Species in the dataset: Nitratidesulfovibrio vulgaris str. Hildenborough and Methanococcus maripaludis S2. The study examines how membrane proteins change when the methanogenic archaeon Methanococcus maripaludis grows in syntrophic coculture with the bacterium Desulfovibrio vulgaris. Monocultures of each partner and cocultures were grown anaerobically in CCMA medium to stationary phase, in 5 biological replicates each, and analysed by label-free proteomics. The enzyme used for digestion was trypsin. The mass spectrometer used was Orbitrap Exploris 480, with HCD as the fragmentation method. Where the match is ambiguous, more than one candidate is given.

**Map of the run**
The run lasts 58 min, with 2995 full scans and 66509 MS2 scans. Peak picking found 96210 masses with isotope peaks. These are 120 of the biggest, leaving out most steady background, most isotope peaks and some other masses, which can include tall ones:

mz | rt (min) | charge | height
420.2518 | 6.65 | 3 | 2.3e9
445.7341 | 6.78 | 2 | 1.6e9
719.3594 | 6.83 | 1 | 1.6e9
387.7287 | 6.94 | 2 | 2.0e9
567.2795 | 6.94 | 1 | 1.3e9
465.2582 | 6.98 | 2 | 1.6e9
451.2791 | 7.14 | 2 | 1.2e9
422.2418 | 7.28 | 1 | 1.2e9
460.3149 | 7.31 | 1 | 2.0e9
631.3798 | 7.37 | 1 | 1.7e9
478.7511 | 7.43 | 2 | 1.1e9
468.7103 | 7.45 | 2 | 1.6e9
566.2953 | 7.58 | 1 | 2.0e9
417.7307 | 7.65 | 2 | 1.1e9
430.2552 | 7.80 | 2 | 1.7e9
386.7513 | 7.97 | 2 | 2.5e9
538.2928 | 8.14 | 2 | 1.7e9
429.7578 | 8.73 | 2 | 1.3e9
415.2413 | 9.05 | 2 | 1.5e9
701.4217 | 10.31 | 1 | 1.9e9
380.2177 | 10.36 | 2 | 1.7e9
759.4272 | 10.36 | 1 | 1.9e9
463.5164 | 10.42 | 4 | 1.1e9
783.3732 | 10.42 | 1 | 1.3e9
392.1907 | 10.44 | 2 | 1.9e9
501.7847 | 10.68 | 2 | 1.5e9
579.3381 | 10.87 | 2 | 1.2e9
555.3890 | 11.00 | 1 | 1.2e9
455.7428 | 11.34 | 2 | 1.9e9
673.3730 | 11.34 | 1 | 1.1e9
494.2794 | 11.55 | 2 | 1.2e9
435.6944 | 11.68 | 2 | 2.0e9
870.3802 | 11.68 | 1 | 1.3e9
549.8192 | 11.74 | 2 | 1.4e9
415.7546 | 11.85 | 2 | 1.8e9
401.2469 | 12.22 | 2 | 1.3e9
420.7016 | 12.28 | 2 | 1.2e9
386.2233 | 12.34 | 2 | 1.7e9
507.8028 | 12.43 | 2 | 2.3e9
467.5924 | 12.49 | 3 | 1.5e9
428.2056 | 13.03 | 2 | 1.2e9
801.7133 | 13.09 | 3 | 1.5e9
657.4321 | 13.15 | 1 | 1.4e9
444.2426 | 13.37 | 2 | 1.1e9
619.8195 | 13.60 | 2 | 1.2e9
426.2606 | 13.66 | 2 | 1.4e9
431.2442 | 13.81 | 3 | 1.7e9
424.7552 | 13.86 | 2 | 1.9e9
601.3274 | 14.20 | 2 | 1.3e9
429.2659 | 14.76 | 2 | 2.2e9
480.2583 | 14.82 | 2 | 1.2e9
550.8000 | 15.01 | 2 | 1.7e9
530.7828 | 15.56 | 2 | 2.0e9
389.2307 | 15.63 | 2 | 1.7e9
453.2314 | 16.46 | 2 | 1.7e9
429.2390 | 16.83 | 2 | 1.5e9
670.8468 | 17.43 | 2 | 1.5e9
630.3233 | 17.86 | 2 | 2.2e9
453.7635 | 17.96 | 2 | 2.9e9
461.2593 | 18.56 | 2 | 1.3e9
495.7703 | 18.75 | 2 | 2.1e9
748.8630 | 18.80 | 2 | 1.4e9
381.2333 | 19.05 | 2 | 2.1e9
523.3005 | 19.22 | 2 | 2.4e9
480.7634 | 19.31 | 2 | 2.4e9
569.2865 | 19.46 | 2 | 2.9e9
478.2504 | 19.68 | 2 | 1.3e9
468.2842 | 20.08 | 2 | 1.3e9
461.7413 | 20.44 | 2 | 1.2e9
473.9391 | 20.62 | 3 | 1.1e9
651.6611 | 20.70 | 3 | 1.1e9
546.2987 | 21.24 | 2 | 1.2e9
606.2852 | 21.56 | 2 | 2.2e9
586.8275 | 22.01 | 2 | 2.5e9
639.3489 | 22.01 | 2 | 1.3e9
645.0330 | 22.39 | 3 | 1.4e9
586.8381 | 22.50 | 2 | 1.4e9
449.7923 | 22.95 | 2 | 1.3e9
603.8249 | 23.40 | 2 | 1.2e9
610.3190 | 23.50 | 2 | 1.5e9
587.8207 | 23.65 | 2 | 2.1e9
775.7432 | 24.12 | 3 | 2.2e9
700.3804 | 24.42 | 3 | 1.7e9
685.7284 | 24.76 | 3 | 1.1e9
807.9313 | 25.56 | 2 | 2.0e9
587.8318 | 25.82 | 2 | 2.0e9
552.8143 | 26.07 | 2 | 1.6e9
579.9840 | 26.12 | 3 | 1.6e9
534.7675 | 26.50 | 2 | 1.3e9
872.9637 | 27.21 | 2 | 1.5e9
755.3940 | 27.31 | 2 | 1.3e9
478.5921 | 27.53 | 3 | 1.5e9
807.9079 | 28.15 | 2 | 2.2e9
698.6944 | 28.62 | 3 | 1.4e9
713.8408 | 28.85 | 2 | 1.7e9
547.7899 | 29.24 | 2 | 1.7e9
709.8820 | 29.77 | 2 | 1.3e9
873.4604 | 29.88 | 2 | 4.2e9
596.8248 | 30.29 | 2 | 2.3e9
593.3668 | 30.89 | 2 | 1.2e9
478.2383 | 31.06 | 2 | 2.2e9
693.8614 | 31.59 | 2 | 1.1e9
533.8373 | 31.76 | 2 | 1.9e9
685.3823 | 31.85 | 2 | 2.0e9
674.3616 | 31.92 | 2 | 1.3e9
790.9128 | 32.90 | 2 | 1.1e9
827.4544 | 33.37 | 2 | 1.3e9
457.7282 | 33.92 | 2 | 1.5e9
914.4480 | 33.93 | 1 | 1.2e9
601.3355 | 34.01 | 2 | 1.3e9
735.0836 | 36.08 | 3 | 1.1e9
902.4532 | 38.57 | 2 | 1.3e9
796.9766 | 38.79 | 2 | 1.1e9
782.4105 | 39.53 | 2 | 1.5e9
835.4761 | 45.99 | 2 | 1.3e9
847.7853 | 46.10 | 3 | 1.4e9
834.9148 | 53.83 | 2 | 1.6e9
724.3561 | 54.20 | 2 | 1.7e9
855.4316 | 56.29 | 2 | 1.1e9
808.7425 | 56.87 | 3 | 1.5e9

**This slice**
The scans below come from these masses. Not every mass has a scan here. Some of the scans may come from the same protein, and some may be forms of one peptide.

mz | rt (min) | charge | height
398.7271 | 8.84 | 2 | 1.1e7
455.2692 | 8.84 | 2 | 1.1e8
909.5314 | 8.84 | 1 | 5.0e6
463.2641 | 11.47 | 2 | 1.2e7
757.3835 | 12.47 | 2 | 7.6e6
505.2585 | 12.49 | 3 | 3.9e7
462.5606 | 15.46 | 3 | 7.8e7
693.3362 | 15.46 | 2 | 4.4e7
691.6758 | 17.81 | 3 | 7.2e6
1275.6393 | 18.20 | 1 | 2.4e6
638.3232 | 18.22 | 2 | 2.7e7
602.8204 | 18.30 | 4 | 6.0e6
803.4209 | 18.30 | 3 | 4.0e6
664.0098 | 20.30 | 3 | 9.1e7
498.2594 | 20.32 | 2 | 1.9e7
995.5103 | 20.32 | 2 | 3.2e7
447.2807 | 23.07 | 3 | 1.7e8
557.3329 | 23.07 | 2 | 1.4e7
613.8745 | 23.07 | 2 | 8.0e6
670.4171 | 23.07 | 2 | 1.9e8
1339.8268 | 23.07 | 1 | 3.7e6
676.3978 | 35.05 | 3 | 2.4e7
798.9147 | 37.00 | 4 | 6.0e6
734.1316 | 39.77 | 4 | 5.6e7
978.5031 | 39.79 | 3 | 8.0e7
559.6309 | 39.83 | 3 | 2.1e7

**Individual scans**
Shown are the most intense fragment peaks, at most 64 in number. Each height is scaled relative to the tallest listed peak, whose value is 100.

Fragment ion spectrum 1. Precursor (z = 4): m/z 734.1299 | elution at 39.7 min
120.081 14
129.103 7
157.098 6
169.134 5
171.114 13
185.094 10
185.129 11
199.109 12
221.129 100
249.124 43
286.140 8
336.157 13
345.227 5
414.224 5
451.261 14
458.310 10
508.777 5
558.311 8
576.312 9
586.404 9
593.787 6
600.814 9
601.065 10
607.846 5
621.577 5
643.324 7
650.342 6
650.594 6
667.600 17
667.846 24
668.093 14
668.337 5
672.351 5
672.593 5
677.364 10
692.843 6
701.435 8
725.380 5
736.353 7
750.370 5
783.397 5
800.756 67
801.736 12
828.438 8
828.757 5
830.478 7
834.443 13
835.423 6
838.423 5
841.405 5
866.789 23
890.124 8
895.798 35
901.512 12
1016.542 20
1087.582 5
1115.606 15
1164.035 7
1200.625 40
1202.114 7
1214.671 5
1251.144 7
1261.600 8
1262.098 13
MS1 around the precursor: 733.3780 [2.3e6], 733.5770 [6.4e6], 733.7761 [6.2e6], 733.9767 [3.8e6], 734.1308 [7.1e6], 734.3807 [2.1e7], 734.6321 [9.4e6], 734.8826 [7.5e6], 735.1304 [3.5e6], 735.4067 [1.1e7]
Matches: {"TFSPTPENINREWFVVDAEDKILGR": "99%"}
From: Large ribosomal subunit protein uL13 (rplM, Q728T4, Nitratidesulfovibrio vulgaris)
Matched peaks:
221.129 → a2
800.756 → y20+++
249.124 → b2
1200.625 → y20++
895.798 → y23+++
866.789 → y22+++
1016.542 → y9
1115.606 → y10
120.081 → imm. F
451.261 → y8++
834.443 → y21+++
336.157 → b3
171.114 → internal-LG
199.109 → internal-PT
901.512 → y8
185.094 → internal-SP
458.310 → y4
586.404 → y5
558.311 → y10++
286.140 → internal-SPT
701.435 → y6
1251.144 → y21++
830.478 → y7
650.342 → y22++++
650.594 → y22++++ 13C
157.098 → internal-SP-CO
345.227 → y3
607.846 → y11++
1214.671 → y11
725.380 → y18+++
1087.582 → y18++
508.777 → y9++

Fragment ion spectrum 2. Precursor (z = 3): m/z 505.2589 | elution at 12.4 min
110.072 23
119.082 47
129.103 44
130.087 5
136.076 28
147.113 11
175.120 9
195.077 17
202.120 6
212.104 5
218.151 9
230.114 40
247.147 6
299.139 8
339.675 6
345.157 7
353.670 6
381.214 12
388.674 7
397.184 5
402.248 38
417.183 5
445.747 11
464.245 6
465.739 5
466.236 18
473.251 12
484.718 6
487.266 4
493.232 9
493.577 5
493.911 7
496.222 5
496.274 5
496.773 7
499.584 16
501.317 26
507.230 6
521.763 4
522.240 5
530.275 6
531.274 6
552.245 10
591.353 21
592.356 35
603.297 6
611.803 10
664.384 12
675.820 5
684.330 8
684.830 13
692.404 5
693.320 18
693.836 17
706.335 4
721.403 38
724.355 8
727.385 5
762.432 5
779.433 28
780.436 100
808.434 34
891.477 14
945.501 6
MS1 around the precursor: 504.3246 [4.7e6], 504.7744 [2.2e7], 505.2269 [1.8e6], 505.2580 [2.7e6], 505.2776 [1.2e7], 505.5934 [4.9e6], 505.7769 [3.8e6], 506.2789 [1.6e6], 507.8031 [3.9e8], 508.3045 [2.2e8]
Matches: {"KYYNHSGYVGGLR": "99%"}
From: Large ribosomal subunit protein uL13 (rplM, Q728T4, Nitratidesulfovibrio vulgaris)
Matched peaks:
721.403 → y7
402.248 → y4
808.434 → y8
136.076 → imm. Y
501.317 → y5
110.072 → imm. H
499.584 → prec-NH3+++
684.830 → y12-NH3++
664.384 → y6
473.251 → y9++
611.803 → y11++
552.245 → b4-NH3
175.120 → y1
684.330 → y12-H2O++
345.157 → b5-NH3++
388.674 → b6-NH3++
603.297 → y11-NH3++
464.245 → y9-H2O++
945.501 → y9
507.230 → b8++
353.670 → b5++
530.275 → y10++
397.184 → b6++
417.183 → b7-NH3++
521.763 → y10-NH3++
706.335 → b5

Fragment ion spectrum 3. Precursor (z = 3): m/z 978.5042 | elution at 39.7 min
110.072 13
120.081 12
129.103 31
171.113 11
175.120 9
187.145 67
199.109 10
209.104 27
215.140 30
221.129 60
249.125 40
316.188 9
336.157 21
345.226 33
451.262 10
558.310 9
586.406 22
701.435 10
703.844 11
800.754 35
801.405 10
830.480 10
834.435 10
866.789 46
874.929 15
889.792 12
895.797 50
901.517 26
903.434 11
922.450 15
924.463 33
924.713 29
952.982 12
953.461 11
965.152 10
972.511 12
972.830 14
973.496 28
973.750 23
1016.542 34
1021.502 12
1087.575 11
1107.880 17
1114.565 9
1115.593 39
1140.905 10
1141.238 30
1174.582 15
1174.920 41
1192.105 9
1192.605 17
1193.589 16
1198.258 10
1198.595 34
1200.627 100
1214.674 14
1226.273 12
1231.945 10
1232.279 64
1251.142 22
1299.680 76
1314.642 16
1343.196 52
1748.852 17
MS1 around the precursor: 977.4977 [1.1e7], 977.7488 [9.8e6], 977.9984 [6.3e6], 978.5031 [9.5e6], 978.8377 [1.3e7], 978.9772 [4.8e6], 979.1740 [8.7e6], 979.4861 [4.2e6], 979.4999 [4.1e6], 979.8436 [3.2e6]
The same neutral mass as scan 1, in a different charge state and at about the same time. Recurring here: that scan's y9, y10++, y11, y18++, y20++, y21++, y22+++ and y23+++.
Matches: {"TFSPTPENINREWFVVDAEDKILGR": "99%"}
From: Large ribosomal subunit protein uL13 (rplM, Q728T4, Nitratidesulfovibrio vulgaris)
Matched peaks:
1200.627 → y20++
1299.680 → y22++
221.129 → a2
1343.196 → y23++
895.797 → y23+++
866.789 → y22+++
249.125 → b2
1016.542 → y9
345.226 → y3
901.517 → y8
1251.142 → y21++
586.406 → y5
336.157 → b3
1192.605 → y20-NH3++ 13C
972.830 → prec-NH3+++
1214.674 → y11
120.081 → imm. F
171.113 → internal-LG
1087.575 → y18++
199.109 → internal-PT
701.435 → y6
830.480 → y7
451.262 → y8++
558.310 → y10++
175.120 → y1
1192.105 → y20-NH3++

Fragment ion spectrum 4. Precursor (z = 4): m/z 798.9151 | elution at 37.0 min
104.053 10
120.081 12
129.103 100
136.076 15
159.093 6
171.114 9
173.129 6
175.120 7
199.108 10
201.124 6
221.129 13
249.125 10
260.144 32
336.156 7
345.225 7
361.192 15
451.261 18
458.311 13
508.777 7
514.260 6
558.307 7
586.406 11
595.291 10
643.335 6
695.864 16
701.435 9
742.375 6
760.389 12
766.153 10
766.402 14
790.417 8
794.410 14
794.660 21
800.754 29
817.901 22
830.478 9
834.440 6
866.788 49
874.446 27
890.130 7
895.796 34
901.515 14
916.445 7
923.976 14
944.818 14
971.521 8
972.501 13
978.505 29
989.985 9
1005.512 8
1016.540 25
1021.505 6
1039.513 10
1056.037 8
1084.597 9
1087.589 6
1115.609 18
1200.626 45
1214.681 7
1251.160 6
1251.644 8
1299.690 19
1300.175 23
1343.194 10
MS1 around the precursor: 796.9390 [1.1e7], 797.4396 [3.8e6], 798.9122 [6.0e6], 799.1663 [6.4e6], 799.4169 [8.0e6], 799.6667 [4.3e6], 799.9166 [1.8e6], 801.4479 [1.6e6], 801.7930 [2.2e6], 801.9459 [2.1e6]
Relative to scan 3, this peptide measures about 259.14 Da heavier. Shared peaks include that scan's y11, y18++, y20++, y21++, y22++, y22+++, y23++ and y23+++. Moved by the same mass: that scan's b3 to 595.291 (b5 here).
Matches: {"MKTFSPTPENINREWFVVDAEDKILGR": "99%"}
From: Large ribosomal subunit protein uL13 (rplM, Q728T4, Nitratidesulfovibrio vulgaris)
Matched peaks:
866.788 → y22+++
1200.626 → y20++
895.796 → y23+++
260.144 → b2
800.754 → y20+++
978.505 → y25+++
1016.540 → y9
794.660 → prec-NH3++++
1299.690 → y22++
1115.609 → y10
451.261 → y8++
361.192 → b3
944.818 → y24+++
901.515 → y8
794.410 → prec-H2O++++
766.402 → y26++++ 13C
221.129 → internal-TF-CO
458.311 → y4
120.081 → imm. F
586.406 → y5
1039.513 → b17++
766.153 → y26++++
104.053 → imm. M
1343.194 → y23++
249.125 → internal-TF
199.108 → internal-PT
595.291 → b5
171.114 → internal-LG
989.985 → b16++
701.435 → y6
830.478 → y7
916.445 → b15++
508.777 → y9++
1214.681 → y11
345.225 → y3
175.120 → y1
336.156 → internal-TFS
558.307 → y10++
1087.589 → y18++
834.440 → y21+++
159.093 → imm. W
1251.160 → y21++

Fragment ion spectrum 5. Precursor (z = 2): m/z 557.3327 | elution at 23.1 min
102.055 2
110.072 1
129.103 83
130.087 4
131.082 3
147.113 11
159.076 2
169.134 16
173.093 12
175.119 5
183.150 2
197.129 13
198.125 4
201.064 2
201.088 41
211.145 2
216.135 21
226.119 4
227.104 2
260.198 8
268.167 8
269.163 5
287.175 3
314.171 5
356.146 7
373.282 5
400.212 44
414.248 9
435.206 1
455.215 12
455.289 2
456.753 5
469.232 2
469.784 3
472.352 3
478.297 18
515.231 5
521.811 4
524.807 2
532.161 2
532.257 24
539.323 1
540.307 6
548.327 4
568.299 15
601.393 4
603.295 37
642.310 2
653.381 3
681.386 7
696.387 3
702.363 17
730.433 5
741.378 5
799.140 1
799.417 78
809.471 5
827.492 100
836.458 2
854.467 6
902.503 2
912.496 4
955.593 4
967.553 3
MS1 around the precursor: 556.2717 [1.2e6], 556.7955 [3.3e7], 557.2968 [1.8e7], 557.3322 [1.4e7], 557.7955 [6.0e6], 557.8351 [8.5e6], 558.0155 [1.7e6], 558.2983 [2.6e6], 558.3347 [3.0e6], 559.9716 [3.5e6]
Matches: {"ASKPEEVLLK": "99%"}
From: Large ribosomal subunit protein uL13 (rplM, Q728T4, Nitratidesulfovibrio vulgaris)
Matched peaks:
827.492 → y7
129.103 → y1-H2O
478.297 → y8++
568.299 → internal-PEEVL
455.215 → internal-PEEV
147.113 → y1
414.248 → y7++
260.198 → y2
681.386 → internal-PEEVLL
356.146 → internal-PEE
854.467 → b8
730.433 → y6
269.163 → b3-H2O
373.282 → y3
741.378 → b7
809.471 → y7-H2O
130.087 → y1-NH3
521.811 → y9++
548.327 → prec-H2O++
955.593 → y8
601.393 → y5
469.784 → y8-NH3++
472.352 → y4
287.175 → b3
131.082 → a2
967.553 → b9
159.076 → b2
642.310 → b6
836.458 → b8-H2O
102.055 → imm. E
455.289 → internal-EVLL

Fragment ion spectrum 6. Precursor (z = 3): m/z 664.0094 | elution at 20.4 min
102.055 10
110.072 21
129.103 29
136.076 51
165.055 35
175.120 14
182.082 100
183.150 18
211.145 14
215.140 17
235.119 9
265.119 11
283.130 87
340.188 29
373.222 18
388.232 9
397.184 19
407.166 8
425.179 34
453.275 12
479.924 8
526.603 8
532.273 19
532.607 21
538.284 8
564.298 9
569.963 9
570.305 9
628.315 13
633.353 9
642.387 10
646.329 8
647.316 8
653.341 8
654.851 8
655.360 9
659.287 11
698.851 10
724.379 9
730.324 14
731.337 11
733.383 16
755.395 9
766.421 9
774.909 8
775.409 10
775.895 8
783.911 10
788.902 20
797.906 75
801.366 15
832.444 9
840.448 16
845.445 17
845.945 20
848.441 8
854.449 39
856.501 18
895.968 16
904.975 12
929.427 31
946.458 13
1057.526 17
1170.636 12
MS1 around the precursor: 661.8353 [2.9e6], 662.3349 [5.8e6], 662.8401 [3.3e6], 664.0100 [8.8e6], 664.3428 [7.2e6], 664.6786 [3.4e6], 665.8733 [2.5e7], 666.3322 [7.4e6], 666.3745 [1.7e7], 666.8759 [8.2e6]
Matches: {"GTEHPHAAQKPTPLELTY": "99%"}
From: Large ribosomal subunit protein uL13 (rplM, Q728T4, Nitratidesulfovibrio vulgaris)
Matched peaks:
182.082 → y1
283.130 → y2
797.906 → b15++
136.076 → imm. Y
854.449 → b16++
425.179 → b4
929.427 → b9
340.188 → internal-PLE
110.072 → imm. H
845.945 → b16-H2O++ 13C
788.902 → b15-H2O++
397.184 → a4
183.150 → internal-PL-CO
215.140 → internal-LT
845.445 → b16-H2O++
1057.526 → b10
895.968 → b17-H2O++
733.383 → b14++
801.366 → b8
730.324 → b7
211.145 → internal-PL
628.315 → b12++
904.975 → b17++
453.275 → internal-PLEL
659.287 → b6
265.119 → y2-H2O
775.409 → y14-NH3++ 13C
102.055 → imm. E
235.119 → internal-HP
633.353 → internal-PHAAQK
724.379 → b14-H2O++
407.166 → b4-H2O
774.909 → y14-NH3++

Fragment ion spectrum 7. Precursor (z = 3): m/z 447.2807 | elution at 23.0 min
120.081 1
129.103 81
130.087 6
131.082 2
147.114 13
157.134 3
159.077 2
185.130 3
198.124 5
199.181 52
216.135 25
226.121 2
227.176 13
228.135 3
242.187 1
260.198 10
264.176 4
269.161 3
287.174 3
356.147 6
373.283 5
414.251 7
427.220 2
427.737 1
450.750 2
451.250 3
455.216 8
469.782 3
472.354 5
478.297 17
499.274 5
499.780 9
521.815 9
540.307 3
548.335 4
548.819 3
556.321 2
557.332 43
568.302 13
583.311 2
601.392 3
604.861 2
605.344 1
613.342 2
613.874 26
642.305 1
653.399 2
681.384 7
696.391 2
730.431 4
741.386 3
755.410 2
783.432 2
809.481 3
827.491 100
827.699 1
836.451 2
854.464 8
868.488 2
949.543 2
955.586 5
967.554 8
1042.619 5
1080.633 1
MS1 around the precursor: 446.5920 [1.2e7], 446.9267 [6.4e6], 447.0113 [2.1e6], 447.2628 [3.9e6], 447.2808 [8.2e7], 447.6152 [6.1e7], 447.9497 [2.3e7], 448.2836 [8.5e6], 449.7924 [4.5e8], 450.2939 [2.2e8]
Compared with scan 5, this peptide measures about 226.17 Da heavier. The two peak together, so the shorter may have broken off the longer in the ion source. Shared peaks include scan 5's y4, y5, y6, y7, y7++, y8, y8++ and y9++. Shifted by that mass: that scan's b6 to 868.488 (b8 here), b7 to 967.554 (b9 here), b8 to 1080.633 (b10 here).
Matches: {"LLASKPEEVLLK": "99%"}
From: Large ribosomal subunit protein uL13 (rplM, Q728T4, Nitratidesulfovibrio vulgaris)
Matched peaks:
827.491 → y7
129.103 → y1-H2O
199.181 → a2
557.332 → y10++
613.874 → y11++
216.135 → internal-SK
478.297 → y8++
147.114 → y1
227.176 → b2
568.302 → internal-PEEVL
260.198 → y2
521.815 → y9++
455.216 → internal-PEEV
967.554 → b9
414.251 → y7++
681.384 → internal-PEEVLL
356.147 → internal-PEE
130.087 → y1-NH3
373.283 → y3
198.124 → internal-SK-H2O
1042.619 → y9
955.586 → y8
472.354 → y4
730.431 → y6
469.782 → y8-NH3++
185.130 → internal-LA
287.174 → internal-ASK
809.481 → y7-H2O
601.392 → y5
157.134 → internal-LA-CO
269.161 → internal-ASK-H2O
548.819 → y10-NH3++
159.077 → internal-AS
131.082 → internal-AS-CO
949.543 → b9-H2O
868.488 → b8
1080.633 → b10
242.187 → y2-H2O

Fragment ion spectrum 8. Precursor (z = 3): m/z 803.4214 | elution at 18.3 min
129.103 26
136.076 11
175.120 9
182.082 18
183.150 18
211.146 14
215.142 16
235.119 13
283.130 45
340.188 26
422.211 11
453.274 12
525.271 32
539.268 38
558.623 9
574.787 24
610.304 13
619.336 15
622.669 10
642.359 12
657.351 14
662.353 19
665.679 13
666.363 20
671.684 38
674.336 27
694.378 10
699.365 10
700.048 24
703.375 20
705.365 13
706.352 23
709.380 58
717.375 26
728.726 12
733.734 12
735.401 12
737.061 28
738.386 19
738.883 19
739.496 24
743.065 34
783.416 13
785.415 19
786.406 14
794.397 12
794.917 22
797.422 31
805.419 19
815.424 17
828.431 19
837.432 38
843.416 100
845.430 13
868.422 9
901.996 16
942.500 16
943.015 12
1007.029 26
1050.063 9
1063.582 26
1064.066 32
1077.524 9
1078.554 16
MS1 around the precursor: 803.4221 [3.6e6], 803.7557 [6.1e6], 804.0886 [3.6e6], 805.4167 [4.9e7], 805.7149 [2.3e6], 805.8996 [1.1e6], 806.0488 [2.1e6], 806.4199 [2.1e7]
Compared with scan 6, the neutral mass is about 418.24 Da heavier. Shared peaks include that scan's y1 and y2. Shifted by that mass, divided by the ion's charge: scan 6's b4 to 843.416 (b7 here), b6 to 1077.524 (b9 here), b12++ to 837.432 (b15++ here), b14++ to 942.500 (b17++ here), b15++ to 1007.029 (b18++ here).
Matches: {"VYRGTEHPHAAQKPTPLELTY": "99%"}
From: Large ribosomal subunit protein uL13 (rplM, Q728T4, Nitratidesulfovibrio vulgaris)
Matched peaks:
843.416 → b7
283.130 → y2
837.432 → b15++
539.268 → b9++
797.422 → prec-H2O+++
674.336 → b12++
717.375 → y6-H2O
1007.029 → b18++
1063.582 → b19++
340.188 → internal-PLE
574.787 → b10++
706.352 → b6
666.363 → y12++
738.883 → b13++ 13C
828.431 → b15-H2O++
738.386 → b13++
182.082 → y1
183.150 → internal-PL-CO
815.424 → a7
942.500 → b17++
215.142 → internal-LT
657.351 → y12-H2O++
211.146 → internal-PL
783.416 → y14++
610.304 → b11++
235.119 → internal-HP
735.401 → y6
453.274 → internal-PLEL
136.076 → imm. Y
422.211 → b7++
1077.524 → b9

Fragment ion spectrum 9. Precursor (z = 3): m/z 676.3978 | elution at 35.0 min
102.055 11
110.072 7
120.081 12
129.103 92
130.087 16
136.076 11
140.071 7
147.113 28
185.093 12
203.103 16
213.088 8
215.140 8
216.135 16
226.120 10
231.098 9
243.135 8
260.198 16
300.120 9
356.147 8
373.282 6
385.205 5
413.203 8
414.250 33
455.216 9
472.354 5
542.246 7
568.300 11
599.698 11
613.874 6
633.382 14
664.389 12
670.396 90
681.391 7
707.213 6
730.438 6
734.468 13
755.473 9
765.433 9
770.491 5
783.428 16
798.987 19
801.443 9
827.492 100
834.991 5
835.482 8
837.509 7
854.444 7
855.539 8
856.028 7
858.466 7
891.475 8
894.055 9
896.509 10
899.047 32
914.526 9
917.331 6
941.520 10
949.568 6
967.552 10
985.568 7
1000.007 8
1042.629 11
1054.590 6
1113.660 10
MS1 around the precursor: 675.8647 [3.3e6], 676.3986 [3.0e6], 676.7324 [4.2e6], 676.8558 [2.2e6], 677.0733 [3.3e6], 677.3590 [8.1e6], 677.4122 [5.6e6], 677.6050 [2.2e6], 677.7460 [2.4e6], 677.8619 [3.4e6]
Relative to scan 7, this peptide measures about 687.35 Da heavier. The peaks in common include scan 7's y2, y3, y4, y6, y7, y7++, y9 and y11++. Shifted by that mass: that scan's b2 to 914.526 (b8 here).
Matches: {"ETSLEKLLASKPEEVLLK": "99%"}
From: Large ribosomal subunit protein uL13 (rplM, Q728T4, Nitratidesulfovibrio vulgaris)
Matched peaks:
827.492 → y7
129.103 → y1-H2O
670.396 → prec-H2O+++
414.250 → y7++
899.047 → y16++
147.113 → y1
798.987 → y14++
130.087 → y1-NH3
216.135 → internal-SK
203.103 → a2
783.428 → b7-H2O
260.198 → y2
633.382 → y17+++
734.468 → y13++
599.698 → y16+++
568.300 → internal-PEEVL
1042.629 → y9
102.055 → a1
896.509 → b8-H2O
967.552 → b9-H2O
1113.660 → y10
300.120 → b3-H2O
914.526 → b8
231.098 → b2
455.216 → internal-PEEV
801.443 → b7
213.088 → b2-H2O
855.539 → y15++
243.135 → internal-LE
356.147 → internal-PEE
215.140 → internal-LE-CO
413.203 → b4-H2O
985.568 → b9
681.391 → internal-PEEVLL
542.246 → b5-H2O
613.874 → y11++
1054.590 → b10-H2O
373.282 → y3
730.438 → y6
949.568 → y17++
472.354 → y4

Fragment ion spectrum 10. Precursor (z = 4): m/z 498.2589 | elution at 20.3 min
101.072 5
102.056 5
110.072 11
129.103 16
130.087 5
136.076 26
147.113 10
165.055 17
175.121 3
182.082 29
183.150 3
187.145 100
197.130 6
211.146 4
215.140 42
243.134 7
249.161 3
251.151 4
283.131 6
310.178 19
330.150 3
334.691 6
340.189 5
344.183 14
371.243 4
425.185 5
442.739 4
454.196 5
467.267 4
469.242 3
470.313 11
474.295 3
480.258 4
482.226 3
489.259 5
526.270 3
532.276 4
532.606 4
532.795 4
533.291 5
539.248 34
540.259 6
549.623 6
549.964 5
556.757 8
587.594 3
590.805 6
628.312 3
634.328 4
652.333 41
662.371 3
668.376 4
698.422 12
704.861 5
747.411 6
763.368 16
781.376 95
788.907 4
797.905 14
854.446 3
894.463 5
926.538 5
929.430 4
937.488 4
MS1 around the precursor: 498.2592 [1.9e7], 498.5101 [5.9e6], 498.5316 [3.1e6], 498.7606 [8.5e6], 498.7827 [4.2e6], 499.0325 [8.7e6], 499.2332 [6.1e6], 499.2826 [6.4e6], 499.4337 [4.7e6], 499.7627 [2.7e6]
Same neutral mass as scan 6, at another charge and at about the same time. Recurring here: that scan's b4, b9, b12++, b15++, b16++, y1 and y2.
Matches: {"GTEHPHAAQKPTPLELTY": "90%"}
From: Large ribosomal subunit protein uL13 (rplM, Q728T4, Nitratidesulfovibrio vulgaris)
Matched peaks:
182.082 → y1
136.076 → imm. Y
797.905 → b15++
110.072 → imm. H
283.131 → y2
425.185 → b4
102.056 → imm. E
101.072 → imm. Q
489.259 → b14+++
532.606 → b15+++ 13C
788.907 → b15-H2O++
929.430 → b9
532.276 → b15+++
854.446 → b16++
628.312 → b12++
330.150 → b6++
Looks chimeric with: TLELGGDYK, charge 2, m/z 498.26; its peaks: y1 147.113, b2 215.140, y2 310.178, b3 344.183, y4 482.226, y5 539.248, y6 652.333, y7 781.376, y8 894.463

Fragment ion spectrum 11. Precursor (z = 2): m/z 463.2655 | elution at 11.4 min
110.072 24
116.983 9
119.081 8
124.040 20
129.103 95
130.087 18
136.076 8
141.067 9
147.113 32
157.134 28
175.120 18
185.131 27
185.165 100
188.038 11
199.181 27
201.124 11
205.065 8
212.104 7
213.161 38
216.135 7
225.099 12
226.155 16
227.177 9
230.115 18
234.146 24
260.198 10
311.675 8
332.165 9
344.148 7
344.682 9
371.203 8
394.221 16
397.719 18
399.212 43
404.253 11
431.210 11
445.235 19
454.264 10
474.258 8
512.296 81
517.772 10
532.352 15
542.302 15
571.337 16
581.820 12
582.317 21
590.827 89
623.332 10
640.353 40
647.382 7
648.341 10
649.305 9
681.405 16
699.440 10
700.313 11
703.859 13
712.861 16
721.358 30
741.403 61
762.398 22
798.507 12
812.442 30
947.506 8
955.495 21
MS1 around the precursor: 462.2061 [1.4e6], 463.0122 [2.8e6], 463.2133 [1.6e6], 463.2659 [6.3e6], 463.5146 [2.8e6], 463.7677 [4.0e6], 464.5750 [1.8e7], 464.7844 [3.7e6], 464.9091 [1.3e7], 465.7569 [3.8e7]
Matches: {"LATQIAH(ox)R": "75%", "anything else": "25%"}
From: Large ribosomal subunit protein uL13 (rplM, Q728T4, Nitratidesulfovibrio vulgaris), if the peptide is right
Matched peaks:
512.296 → y4
741.403 → y6
399.212 → y3
640.353 → y5
812.442 → y7
157.134 → a2
185.131 → b2
110.072 → imm. H
397.719 → y7-H2O++
175.120 → y1
454.264 → prec-H2O++
623.332 → y5-NH3
371.203 → y6++

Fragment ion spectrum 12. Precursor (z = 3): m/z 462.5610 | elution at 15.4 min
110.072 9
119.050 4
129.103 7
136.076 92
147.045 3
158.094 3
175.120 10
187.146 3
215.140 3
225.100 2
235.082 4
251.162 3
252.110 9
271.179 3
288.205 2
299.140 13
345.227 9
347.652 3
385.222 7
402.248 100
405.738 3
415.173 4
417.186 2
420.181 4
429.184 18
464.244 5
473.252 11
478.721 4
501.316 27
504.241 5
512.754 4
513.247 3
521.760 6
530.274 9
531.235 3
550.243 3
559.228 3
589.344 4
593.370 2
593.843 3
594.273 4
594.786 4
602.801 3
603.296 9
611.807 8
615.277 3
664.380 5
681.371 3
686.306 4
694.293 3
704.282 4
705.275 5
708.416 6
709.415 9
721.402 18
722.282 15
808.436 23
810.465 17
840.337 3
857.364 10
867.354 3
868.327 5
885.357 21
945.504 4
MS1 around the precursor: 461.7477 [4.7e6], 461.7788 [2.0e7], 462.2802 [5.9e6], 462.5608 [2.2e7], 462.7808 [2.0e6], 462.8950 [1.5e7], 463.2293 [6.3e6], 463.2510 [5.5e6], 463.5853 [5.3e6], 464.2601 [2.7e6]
Compared with scan 2, the neutral mass is about 128.09 Da lighter. Shared peaks include scan 2's y5, y6, y7, y8, y9, y9++, y10++ and y11++.
Matches: {"YYNHSGYVGGLR": "99%"}
From: Large ribosomal subunit protein uL13 (rplM, Q728T4, Nitratidesulfovibrio vulgaris)
Matched peaks:
402.248 → y4
136.076 → imm. Y
501.316 → y5
808.436 → y8
885.357 → b7
721.402 → y7
299.140 → a2
473.252 → y9++
857.364 → a7
175.120 → y1
345.227 → y3
110.072 → imm. H
530.274 → y10++
252.110 → internal-NH
603.296 → y11-NH3++
611.807 → y11++
385.222 → y4-NH3
521.760 → y10-NH3++
464.244 → y9-H2O++
868.327 → b7-NH3
664.380 → y6
945.504 → y9
415.173 → internal-YNH
704.282 → b6-H2O
158.094 → y1-NH3
867.354 → b7-H2O
602.801 → y11-H2O++
271.179 → y2-NH3
251.162 → y5++
288.205 → y2
225.100 → internal-HS

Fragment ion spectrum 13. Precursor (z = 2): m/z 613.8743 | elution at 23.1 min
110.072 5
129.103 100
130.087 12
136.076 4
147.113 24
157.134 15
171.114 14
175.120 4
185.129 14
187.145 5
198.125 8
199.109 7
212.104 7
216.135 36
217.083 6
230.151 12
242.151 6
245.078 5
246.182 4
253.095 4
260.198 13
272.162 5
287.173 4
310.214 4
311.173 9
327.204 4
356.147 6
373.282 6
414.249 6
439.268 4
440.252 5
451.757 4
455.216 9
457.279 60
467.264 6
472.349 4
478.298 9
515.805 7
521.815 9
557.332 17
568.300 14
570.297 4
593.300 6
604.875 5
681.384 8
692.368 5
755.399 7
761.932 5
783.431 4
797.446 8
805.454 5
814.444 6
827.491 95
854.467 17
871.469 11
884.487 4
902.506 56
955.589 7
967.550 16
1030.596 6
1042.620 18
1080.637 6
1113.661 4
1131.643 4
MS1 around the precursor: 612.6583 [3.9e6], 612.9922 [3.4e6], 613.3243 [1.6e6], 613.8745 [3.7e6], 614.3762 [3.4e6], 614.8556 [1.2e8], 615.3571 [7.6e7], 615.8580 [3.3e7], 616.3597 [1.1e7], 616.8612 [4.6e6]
Compared with scan 5, this peptide measures about 113.08 Da heavier. The two peak together, so the shorter may have broken off the longer in the ion source. The peaks in common include scan 5's y2, y3, y4, y7, y7++, y8, y8++ and y9++. Shifted by that mass: that scan's b2 to 272.162 (b3 here), b6 to 755.399 (b7 here), b7 to 854.467 (b8 here), b8 to 967.550 (b9 here), b9 to 1080.637 (b10 here).
Matches: {"LASKPEEVLLK": "99%"}
From: Large ribosomal subunit protein uL13 (rplM, Q728T4, Nitratidesulfovibrio vulgaris)
Matched peaks:
129.103 → y1-H2O
827.491 → y7
147.113 → y1
1042.620 → y9
854.467 → b8
557.332 → y10++
967.550 → b9
157.134 → a2
185.129 → b2
568.300 → internal-PEEVL
260.198 → y2
130.087 → y1-NH3
455.216 → internal-PEEV
521.815 → y9++
478.298 → y8++
681.384 → internal-PEEVLL
755.399 → b7
955.589 → y8
373.282 → y3
356.147 → internal-PEE
414.249 → y7++
1080.637 → b10
272.162 → b3
604.875 → prec-H2O++
1113.661 → y10
287.173 → internal-ASK
472.349 → y4

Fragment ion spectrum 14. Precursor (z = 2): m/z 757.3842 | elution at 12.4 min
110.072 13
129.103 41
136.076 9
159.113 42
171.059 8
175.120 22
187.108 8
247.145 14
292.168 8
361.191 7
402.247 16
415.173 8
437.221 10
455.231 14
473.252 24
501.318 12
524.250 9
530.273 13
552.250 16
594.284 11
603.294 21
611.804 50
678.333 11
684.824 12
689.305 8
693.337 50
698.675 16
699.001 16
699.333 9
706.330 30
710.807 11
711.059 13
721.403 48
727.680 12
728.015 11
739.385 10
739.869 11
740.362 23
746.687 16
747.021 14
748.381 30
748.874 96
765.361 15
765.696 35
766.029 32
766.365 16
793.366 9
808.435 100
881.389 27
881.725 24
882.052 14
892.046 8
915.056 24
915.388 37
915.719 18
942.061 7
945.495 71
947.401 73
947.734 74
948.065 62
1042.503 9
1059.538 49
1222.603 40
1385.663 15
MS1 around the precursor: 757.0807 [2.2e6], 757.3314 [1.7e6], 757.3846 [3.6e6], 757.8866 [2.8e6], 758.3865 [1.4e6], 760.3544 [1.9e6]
The same neutral mass as scan 2, at another charge and at about the same time. Shared peaks include scan 2's y4, y5, y7, y8, y9, y9++, y10++ and y11++.
Matches: {"KYYNHSGYVGGLR": "99%"}
From: Large ribosomal subunit protein uL13 (rplM, Q728T4, Nitratidesulfovibrio vulgaris)
Matched peaks:
808.435 → y8
748.874 → prec-NH3++
945.495 → y9
693.337 → y12++
611.804 → y11++
1059.538 → y10
721.403 → y7
1222.603 → y11
748.381 → prec-H2O++
706.330 → b5
473.252 → y9++
175.120 → y1
603.294 → y11-NH3++
552.250 → b4-NH3
402.247 → y4
1385.663 → y12
455.231 → b3
530.273 → y10++
110.072 → imm. H
501.318 → y5
684.824 → y12-NH3++
437.221 → b3-H2O
1042.503 → y10-NH3
793.366 → b6
136.076 → imm. Y
292.168 → b2
689.305 → b5-NH3
415.173 → internal-YNH

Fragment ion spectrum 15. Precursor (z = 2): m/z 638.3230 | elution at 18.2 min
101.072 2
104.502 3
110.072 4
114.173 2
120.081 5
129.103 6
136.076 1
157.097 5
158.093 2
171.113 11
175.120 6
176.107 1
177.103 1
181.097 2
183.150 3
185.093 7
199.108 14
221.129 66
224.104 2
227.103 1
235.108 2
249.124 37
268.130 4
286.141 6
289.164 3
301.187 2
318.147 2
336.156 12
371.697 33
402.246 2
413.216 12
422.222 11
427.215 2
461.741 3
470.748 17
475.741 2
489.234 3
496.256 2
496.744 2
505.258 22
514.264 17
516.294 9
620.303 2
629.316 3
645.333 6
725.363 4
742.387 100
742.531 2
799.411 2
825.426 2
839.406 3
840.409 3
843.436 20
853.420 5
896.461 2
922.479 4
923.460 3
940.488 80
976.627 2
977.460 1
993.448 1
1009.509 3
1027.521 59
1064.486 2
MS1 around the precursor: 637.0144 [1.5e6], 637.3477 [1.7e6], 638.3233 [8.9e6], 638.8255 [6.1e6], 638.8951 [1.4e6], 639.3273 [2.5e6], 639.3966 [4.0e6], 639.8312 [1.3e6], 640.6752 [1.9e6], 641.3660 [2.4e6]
Compared with scan 1, this peptide measures about 1657.86 Da lighter. The peaks in common include scan 1's b2 and b3. Shifted by that mass, divided by the ion's charge: scan 1's y20++ to 371.697 (y6++ here), y21++ to 422.222 (y7++ here).
Matches: {"TFSPTPENINR": "99%"}
From: Large ribosomal subunit protein uL13 (rplM, Q728T4, Nitratidesulfovibrio vulgaris)
Matched peaks:
742.387 → y6
940.488 → y8
221.129 → a2
1027.521 → y9
249.124 → b2
371.697 → y6++
505.258 → y9-H2O++
843.436 → y7
470.748 → y8++
514.264 → y9++
199.108 → internal-PT
336.156 → b3
413.216 → y7-H2O++
422.222 → y7++
171.113 → internal-PT-CO
516.294 → y4
185.093 → internal-SP
645.333 → y5
286.141 → internal-SPT
175.120 → y1
157.097 → internal-SP-CO
120.081 → imm. F
268.130 → internal-SPT-H2O
725.363 → y6-NH3
922.479 → y8-H2O
629.316 → prec-H2O++
923.460 → y8-NH3
289.164 → y2
1009.509 → y9-H2O
461.741 → y8-H2O++
235.108 → internal-FS
318.147 → b3-H2O
402.246 → y3
825.426 → y7-H2O
181.097 → internal-PT-H2O
158.093 → y1-NH3
227.103 → internal-PE

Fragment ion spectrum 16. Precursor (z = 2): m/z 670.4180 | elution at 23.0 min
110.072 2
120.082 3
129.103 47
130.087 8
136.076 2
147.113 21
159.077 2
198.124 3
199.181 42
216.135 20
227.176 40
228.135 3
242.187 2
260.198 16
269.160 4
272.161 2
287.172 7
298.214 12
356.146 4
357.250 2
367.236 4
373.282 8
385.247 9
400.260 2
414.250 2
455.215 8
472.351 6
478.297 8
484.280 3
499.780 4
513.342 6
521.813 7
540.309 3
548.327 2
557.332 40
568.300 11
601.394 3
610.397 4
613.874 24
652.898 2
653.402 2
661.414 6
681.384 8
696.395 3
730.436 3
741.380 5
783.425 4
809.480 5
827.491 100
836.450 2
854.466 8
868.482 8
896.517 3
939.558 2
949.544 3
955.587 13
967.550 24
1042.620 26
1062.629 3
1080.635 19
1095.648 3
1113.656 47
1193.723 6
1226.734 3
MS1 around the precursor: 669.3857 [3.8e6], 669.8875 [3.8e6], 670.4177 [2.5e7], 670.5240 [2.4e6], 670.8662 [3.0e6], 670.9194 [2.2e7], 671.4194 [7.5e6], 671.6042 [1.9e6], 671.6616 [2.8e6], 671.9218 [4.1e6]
Same neutral mass as scan 7, in a different charge state and at about the same time. The peaks in common include that scan's y7, y7++, y8, y8++, y9, y9++, y10++ and y11++.
Matches: {"LLASKPEEVLLK": "99%"}
From: Large ribosomal subunit protein uL13 (rplM, Q728T4, Nitratidesulfovibrio vulgaris)
Matched peaks:
827.491 → y7
1113.656 → y10
129.103 → y1-H2O
199.181 → a2
227.176 → b2
557.332 → y10++
1042.620 → y9
613.874 → y11++
967.550 → b9
147.113 → y1
216.135 → internal-SK
1080.635 → b10
260.198 → y2
955.587 → y8
298.214 → b3
568.300 → internal-PEEVL
385.247 → b4
130.087 → y1-NH3
455.215 → internal-PEEV
681.384 → internal-PEEVLL
373.282 → y3
868.482 → b8
478.297 → y8++
521.813 → y9++
287.172 → internal-ASK
1193.723 → b11
472.351 → y4
661.414 → prec-H2O++
513.342 → b5
809.480 → y7-H2O
356.146 → internal-PEE
610.397 → b6
367.236 → b4-H2O
269.160 → internal-ASK-H2O
601.394 → y5
484.280 → b9++
198.124 → internal-SK-H2O
949.544 → b9-H2O
1095.648 → y10-H2O
1062.629 → b10-H2O
1226.734 → y11
730.436 → y6
548.327 → y10-H2O++
159.077 → internal-AS
414.250 → y7++
357.250 → a4
242.187 → y2-H2O
939.558 → a9
272.161 → internal-LAS
400.260 → internal-LASK

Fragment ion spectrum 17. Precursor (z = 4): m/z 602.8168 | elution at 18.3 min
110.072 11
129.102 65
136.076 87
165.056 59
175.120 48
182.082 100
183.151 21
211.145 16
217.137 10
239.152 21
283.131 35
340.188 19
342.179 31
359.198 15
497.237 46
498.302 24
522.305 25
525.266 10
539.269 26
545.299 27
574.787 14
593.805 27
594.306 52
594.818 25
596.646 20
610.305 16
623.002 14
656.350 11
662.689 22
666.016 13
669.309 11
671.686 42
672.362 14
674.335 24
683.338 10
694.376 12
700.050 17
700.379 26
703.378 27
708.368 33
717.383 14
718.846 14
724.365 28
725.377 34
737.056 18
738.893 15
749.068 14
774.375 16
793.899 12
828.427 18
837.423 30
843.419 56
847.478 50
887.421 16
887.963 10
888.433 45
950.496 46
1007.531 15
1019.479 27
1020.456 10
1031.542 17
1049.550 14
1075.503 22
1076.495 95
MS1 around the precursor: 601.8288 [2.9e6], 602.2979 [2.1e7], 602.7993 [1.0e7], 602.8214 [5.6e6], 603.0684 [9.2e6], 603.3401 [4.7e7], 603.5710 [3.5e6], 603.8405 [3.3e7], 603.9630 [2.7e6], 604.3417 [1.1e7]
The same neutral mass as scan 8, at another charge and at about the same time. Recurring here: that scan's b7, b9++, b10++, b11++, b12++, y1 and y2.
Matches: {"VYRGTEHPHAAQKPTPLELTY": "99%"}
From: Large ribosomal subunit protein uL13 (rplM, Q728T4, Nitratidesulfovibrio vulgaris)
Matched peaks:
182.082 → y1
136.076 → imm. Y
843.419 → b7
671.686 → b18+++
283.131 → y2
539.269 → b9++
674.335 → b12++
340.188 → internal-PLE
828.427 → b15-H2O++
610.305 → b11++
717.383 → y6-H2O
574.787 → b10++
110.072 → imm. H

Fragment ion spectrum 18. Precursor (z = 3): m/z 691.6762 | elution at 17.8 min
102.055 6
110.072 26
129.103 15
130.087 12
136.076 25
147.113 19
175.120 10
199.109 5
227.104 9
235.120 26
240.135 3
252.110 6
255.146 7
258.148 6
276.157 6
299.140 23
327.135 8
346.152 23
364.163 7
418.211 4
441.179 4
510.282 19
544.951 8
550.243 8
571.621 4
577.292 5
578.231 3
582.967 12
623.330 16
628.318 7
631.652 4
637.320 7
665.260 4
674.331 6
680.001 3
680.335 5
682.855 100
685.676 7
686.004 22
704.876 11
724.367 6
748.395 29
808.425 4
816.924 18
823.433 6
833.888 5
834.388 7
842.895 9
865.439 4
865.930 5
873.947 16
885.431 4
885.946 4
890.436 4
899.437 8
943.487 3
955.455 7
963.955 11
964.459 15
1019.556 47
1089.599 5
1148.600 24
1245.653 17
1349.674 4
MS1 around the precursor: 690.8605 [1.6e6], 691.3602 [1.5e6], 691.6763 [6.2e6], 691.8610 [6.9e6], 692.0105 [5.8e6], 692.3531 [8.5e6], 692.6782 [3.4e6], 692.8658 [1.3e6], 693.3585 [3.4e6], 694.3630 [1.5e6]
Against scan 12, the neutral mass is about 687.35 Da heavier. Moved by the same mass, divided by the ion's charge: scan 12's y4 to 1089.599 (y10 here), y9++ to 816.924 (y15++ here), y10++ to 873.947 (y16++ here).
Matches: {"YYNHSGYVGGLRETSLEK": "99%"}
From: Large ribosomal subunit protein uL13 (rplM, Q728T4, Nitratidesulfovibrio vulgaris)
Matched peaks:
748.395 → y14++
110.072 → imm. H
136.076 → imm. Y
299.140 → a2
686.004 → prec-NH3+++
147.113 → y1
816.924 → y15++
873.947 → y16++
129.103 → y1-H2O
964.459 → b17++ 13C
582.967 → y16+++
130.087 → y1-NH3
704.876 → y13++
963.955 → b17++
842.895 → b15++
899.437 → b16++
544.951 → y15+++
327.135 → b2
637.320 → y17+++
685.676 → prec-H2O+++
834.388 → b15-NH3++
258.148 → y2-H2O
102.055 → imm. E
276.157 → y2
1089.599 → y10
833.888 → b15-H2O++
441.179 → b3
865.439 → y16-NH3++
890.436 → b16-H2O++
Looks chimeric with: HPEPVVTYVADR, charge 2, m/z 691.86; its peaks: y1 175.120, b2 235.120, b3 364.163, y6 724.367, y7 823.433, y9 1019.556, y10 1148.600, y11 1245.653

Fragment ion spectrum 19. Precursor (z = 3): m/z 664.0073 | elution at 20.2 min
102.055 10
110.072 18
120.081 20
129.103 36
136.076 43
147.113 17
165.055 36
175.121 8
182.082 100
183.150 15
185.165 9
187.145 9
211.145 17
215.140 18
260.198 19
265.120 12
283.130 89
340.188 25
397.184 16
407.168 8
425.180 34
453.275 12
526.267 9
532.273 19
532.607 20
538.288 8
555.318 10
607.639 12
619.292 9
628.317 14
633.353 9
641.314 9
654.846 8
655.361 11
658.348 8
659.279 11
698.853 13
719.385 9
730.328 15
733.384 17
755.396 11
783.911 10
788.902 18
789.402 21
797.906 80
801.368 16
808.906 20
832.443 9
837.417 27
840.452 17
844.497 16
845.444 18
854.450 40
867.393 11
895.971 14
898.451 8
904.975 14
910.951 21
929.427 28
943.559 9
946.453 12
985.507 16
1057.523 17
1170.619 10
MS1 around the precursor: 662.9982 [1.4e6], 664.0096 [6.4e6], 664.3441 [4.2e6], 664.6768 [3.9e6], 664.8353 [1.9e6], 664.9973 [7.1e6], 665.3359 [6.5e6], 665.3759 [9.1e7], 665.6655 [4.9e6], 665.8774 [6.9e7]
The same precursor as scan 6 and at about the same time. Shared peaks include scan 6's b10, b12++, b14++, b15++, b16++, b17++, y1 and y2.
Matches: {"GTEHPHAAQKPTPLELTY": "99%"}
From: Large ribosomal subunit protein uL13 (rplM, Q728T4, Nitratidesulfovibrio vulgaris)
Matched peaks:
182.082 → y1
283.130 → y2
797.906 → b15++
136.076 → imm. Y
854.450 → b16++
425.180 → b4
929.427 → b9
340.188 → internal-PLE
789.402 → b15-H2O++ 13C
788.902 → b15-H2O++
845.444 → b16-H2O++
110.072 → imm. H
215.140 → internal-LT
211.145 → internal-PL
1057.523 → b10
733.384 → b14++
397.184 → a4
801.368 → b8
183.150 → internal-PL-CO
730.328 → b7
628.317 → b12++
895.971 → b17-H2O++
904.975 → b17++
265.120 → y2-H2O
453.275 → internal-PLEL
102.055 → imm. E
633.353 → internal-PHAAQK
187.145 → internal-LT-CO
538.288 → internal-PTPLE
407.168 → b4-H2O

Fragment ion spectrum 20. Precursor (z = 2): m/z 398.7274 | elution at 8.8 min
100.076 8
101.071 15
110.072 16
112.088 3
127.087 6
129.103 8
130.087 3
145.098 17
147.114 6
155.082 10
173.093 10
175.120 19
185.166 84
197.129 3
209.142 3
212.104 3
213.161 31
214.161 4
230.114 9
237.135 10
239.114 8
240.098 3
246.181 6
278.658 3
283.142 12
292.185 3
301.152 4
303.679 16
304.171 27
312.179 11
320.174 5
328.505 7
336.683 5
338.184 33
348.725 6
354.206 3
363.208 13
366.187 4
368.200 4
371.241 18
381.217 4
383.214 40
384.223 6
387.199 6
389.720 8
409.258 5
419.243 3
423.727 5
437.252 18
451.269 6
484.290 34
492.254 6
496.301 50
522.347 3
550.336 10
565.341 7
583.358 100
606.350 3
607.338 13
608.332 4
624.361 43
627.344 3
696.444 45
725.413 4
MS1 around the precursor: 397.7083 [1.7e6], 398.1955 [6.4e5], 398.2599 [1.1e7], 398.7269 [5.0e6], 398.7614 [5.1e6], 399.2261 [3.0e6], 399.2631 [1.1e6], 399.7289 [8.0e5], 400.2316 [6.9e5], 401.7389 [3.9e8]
Matches: {"ATQIAHR": "99%"}
From: Large ribosomal subunit protein uL13 (rplM, Q728T4, Nitratidesulfovibrio vulgaris)
Matched peaks:
496.301 → y4
624.361 → y5
383.214 → y3
304.171 → y5-NH3++
175.120 → y1
145.098 → a2
110.072 → imm. H
101.071 → imm. Q
607.338 → y5-NH3
363.208 → y6++
283.142 → b3-H2O
312.179 → y2
173.093 → b2
155.082 → b2-H2O
389.720 → prec-H2O++
301.152 → b3
725.413 → y6
366.187 → y3-NH3
354.206 → y6-H2O++
112.088 → imm. R-NH3

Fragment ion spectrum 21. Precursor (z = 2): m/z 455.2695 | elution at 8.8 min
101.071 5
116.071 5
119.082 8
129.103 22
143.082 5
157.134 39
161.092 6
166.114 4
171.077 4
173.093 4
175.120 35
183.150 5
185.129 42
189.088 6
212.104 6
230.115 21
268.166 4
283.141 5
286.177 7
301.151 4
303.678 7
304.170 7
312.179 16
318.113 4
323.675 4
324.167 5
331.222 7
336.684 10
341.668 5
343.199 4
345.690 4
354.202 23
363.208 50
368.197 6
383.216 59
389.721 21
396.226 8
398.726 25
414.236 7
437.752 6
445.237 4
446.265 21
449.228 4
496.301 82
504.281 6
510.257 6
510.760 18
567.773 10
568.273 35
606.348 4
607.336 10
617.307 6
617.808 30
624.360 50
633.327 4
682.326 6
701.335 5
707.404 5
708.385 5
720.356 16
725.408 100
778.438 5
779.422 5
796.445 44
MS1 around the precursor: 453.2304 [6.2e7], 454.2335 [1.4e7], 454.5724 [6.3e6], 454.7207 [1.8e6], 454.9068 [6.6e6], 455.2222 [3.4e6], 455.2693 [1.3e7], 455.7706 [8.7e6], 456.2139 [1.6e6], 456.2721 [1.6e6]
Relative to scan 20, the neutral mass is about 113.08 Da heavier. The two peak together, so the shorter may have broken off the longer in the ion source. The peaks in common include that scan's y1, y2, y3, y4, y5, y6 and y6++. Moved by the same mass: scan 20's b2 to 286.177 (b3 here), b3 to 414.236 (b4 here).
Matches: {"LATQIAHR": "99%"}
From: Large ribosomal subunit protein uL13 (rplM, Q728T4, Nitratidesulfovibrio vulgaris)
Matched peaks:
725.408 → y6
496.301 → y4
383.216 → y3
624.360 → y5
363.208 → y6++
796.445 → y7
185.129 → b2
157.134 → a2
175.120 → y1
398.726 → y7++
354.202 → y6-H2O++
230.115 → internal-TQ
446.265 → prec-H2O++
389.721 → y7-H2O++
312.179 → y2
607.336 → y5-NH3
396.226 → b4-H2O
304.170 → y5-NH3++
286.177 → b3
414.236 → b4
212.104 → internal-TQ-H2O
101.071 → imm. Q
779.422 → y7-NH3
778.438 → y7-H2O
708.385 → y6-NH3
283.141 → internal-ATQ-H2O
707.404 → y6-H2O
268.166 → b3-H2O
173.093 → internal-AT
301.151 → internal-ATQ
343.199 → internal-TQI

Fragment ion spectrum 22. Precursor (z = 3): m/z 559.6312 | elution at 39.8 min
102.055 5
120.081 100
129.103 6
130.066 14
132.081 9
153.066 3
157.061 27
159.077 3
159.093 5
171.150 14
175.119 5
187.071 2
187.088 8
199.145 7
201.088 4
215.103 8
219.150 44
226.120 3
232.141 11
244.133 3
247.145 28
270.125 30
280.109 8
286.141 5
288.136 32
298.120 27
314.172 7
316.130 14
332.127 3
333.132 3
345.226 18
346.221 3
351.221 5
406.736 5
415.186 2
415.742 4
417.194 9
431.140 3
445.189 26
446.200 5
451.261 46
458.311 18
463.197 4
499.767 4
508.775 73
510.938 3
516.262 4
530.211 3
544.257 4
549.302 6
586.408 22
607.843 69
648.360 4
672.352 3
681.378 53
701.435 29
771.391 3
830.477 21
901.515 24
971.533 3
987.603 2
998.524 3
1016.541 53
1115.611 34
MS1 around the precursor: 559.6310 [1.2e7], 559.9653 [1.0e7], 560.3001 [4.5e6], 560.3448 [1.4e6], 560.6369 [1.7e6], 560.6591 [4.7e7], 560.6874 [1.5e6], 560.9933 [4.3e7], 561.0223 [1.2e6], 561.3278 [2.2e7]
Relative to scan 1, this peptide measures about 1256.62 Da lighter. The peaks in common include that scan's y6, y7, y8, y8++, y9, y9++, y10 and y11++.
Matches: {"EWFVVDAEDKILGR": "99%"}
From: Large ribosomal subunit protein uL13 (rplM, Q728T4, Nitratidesulfovibrio vulgaris)
Matched peaks:
120.081 → imm. F
508.775 → y9++
607.843 → y11++
1016.541 → y9
681.378 → y12++
451.261 → y8++
219.150 → internal-FV-CO
1115.611 → y10
288.136 → a2
701.435 → y6
247.145 → internal-FV
298.120 → b2-H2O
445.189 → b3-H2O
901.515 → y8
586.408 → y5
830.477 → y7
345.226 → y3
458.311 → y4
316.130 → b2
171.150 → internal-VV-CO
232.141 → y2
215.103 → internal-VD
199.145 → internal-VV
314.172 → internal-VVD
549.302 → y10-H2O++
102.055 → a1
351.221 → y6++
406.736 → y7-H2O++
286.141 → internal-VDA
175.119 → y1
159.093 → imm. W
544.257 → b4-H2O
415.742 → y7++
201.088 → internal-AE
463.197 → b3
499.767 → y9-H2O++
998.524 → y9-H2O
159.077 → internal-DA-CO
431.140 → internal-DAED
244.133 → internal-DK
187.071 → internal-DA
415.186 → internal-VDAE

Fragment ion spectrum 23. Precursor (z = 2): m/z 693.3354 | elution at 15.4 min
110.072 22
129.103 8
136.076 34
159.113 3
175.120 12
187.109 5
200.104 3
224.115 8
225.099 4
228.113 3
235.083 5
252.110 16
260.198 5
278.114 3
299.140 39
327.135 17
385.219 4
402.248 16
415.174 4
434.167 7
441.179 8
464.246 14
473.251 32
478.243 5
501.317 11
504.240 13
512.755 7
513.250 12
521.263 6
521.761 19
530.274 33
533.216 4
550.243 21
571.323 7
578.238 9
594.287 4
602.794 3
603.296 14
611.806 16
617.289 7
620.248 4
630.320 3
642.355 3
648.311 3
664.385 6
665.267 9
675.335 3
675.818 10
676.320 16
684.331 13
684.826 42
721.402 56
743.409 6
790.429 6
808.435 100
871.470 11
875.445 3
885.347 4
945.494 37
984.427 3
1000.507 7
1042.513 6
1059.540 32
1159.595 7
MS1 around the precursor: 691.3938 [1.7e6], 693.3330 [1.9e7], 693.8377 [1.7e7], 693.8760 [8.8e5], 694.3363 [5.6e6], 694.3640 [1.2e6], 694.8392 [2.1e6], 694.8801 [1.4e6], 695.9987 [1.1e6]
The same neutral mass as scan 12, in a different charge state and at about the same time. Shared peaks include that scan's y5, y6, y7, y8, y9, y9++, y10++ and y11++.
Matches: {"YYNHSGYVGGLR": "99%"}
From: Large ribosomal subunit protein uL13 (rplM, Q728T4, Nitratidesulfovibrio vulgaris)
Matched peaks:
808.435 → y8
721.402 → y7
684.826 → prec-NH3++
299.140 → a2
945.494 → y9
136.076 → imm. Y
530.274 → y10++
473.251 → y9++
1059.540 → y10
110.072 → imm. H
550.243 → a4
521.761 → y10-NH3++
327.135 → b2
252.110 → internal-NH
611.806 → y11++
402.248 → y4
603.296 → y11-NH3++
464.246 → y9-H2O++
684.331 → prec-H2O++
175.120 → y1
501.317 → y5
665.267 → b5
578.238 → b4
224.115 → internal-NH-CO
441.179 → b3
664.385 → y6
790.429 → y8-H2O
1042.513 → y10-NH3
521.263 → y10-H2O++
385.219 → y4-NH3
225.099 → internal-HS
415.174 → internal-YNH
602.794 → y11-H2O++
984.427 → b8
278.114 → internal-YN

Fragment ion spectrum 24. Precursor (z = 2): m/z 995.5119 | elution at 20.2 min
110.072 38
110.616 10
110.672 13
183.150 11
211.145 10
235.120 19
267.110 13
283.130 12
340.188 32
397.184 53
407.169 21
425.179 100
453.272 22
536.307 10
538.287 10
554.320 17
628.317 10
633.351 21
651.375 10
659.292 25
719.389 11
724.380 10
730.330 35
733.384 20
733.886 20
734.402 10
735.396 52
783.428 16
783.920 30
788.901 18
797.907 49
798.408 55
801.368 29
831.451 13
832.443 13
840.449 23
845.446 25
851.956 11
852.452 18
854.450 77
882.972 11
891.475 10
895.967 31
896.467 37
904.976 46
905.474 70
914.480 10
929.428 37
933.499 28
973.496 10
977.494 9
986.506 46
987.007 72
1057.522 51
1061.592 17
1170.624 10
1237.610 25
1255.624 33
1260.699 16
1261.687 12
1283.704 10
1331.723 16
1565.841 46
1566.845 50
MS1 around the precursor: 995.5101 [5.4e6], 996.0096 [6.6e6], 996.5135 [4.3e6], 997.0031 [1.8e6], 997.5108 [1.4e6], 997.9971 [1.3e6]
The same neutral mass as scan 10, at another charge and at about the same time. Shared peaks include scan 10's b4, b9, b12++, b15++, b16++ and y2.
Matches: {"GTEHPHAAQKPTPLELTY": "99%"}
From: Large ribosomal subunit protein uL13 (rplM, Q728T4, Nitratidesulfovibrio vulgaris)
Matched peaks:
425.179 → b4
854.450 → b16++
987.007 → prec-H2O++ 13C
905.474 → b17++ 13C
798.408 → b15++ 13C
397.184 → a4
735.396 → y6
1057.522 → b10
1566.845 → y14 13C
797.907 → b15++
1565.841 → y14
904.976 → b17++
986.506 → prec-H2O++
110.072 → imm. H
929.428 → b9
896.467 → b17-NH3++
730.330 → b7
1255.624 → b12
340.188 → internal-PLE
895.967 → b17-H2O++
801.368 → b8
933.499 → y8
1237.610 → b12-H2O
845.446 → b16-H2O++
659.292 → b6
453.272 → internal-PLEL
407.169 → b4-H2O
633.351 → internal-PHAAQK
733.886 → b14++ 13C
733.384 → b14++
235.120 → internal-HP
788.901 → b15-H2O++
852.452 → y15++ 13C
1061.592 → y9
554.320 → internal-PLELT
1260.699 → y11
783.428 → y14++
1331.723 → y12
267.110 → internal-EH
283.130 → y2
183.150 → internal-PL-CO
851.956 → y15++
628.317 → b12++
211.145 → internal-PL
651.375 → internal-PTPLEL
538.287 → internal-PTPLE
724.380 → b14-H2O++

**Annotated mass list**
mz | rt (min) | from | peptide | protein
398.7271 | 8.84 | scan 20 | ATQIAHR | rplM
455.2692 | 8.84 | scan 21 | LATQIAHR | rplM
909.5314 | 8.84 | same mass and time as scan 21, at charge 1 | LATQIAHR | rplM
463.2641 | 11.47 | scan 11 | LATQIAH(ox)R (uncertain) | rplM, if the peptide is right
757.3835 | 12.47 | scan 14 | KYYNHSGYVGGLR | rplM
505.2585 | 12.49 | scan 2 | KYYNHSGYVGGLR | rplM
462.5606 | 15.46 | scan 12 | YYNHSGYVGGLR | rplM
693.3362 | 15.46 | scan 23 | YYNHSGYVGGLR | rplM
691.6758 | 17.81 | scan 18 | YYNHSGYVGGLRETSLEK | rplM
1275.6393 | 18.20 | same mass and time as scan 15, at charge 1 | TFSPTPENINR | rplM
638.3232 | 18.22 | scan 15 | TFSPTPENINR | rplM
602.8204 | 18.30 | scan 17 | VYRGTEHPHAAQKPTPLELTY | rplM
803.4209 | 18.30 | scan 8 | VYRGTEHPHAAQKPTPLELTY | rplM
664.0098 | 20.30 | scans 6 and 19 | GTEHPHAAQKPTPLELTY | rplM
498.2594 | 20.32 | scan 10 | GTEHPHAAQKPTPLELTY | rplM
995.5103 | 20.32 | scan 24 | GTEHPHAAQKPTPLELTY | rplM
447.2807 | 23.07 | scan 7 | LLASKPEEVLLK | rplM
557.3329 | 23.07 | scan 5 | ASKPEEVLLK | rplM
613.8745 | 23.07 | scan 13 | LASKPEEVLLK | rplM
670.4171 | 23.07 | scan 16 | LLASKPEEVLLK | rplM
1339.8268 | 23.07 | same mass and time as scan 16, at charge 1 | LLASKPEEVLLK | rplM
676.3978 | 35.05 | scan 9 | ETSLEKLLASKPEEVLLK | rplM
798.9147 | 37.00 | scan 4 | MKTFSPTPENINREWFVVDAEDKILGR | rplM
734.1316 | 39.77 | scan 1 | TFSPTPENINREWFVVDAEDKILGR | rplM
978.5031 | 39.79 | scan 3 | TFSPTPENINREWFVVDAEDKILGR | rplM
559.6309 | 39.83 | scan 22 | EWFVVDAEDKILGR | rplM

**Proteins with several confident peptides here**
- Scans 1, 2, 3, 4, 5, 6, 7, 8, 9, 10, 12, 13, 14, 15, 16, 17, 18, 19, 20, 21, 22, 23 and 24: 15 peptides of Large ribosomal subunit protein uL13 (rplM, Q728T4, Nitratidesulfovibrio vulgaris). These scans cover residues 1-35, 73-103 and 124-144 of its 144 residues. Scan 11 may belong here too.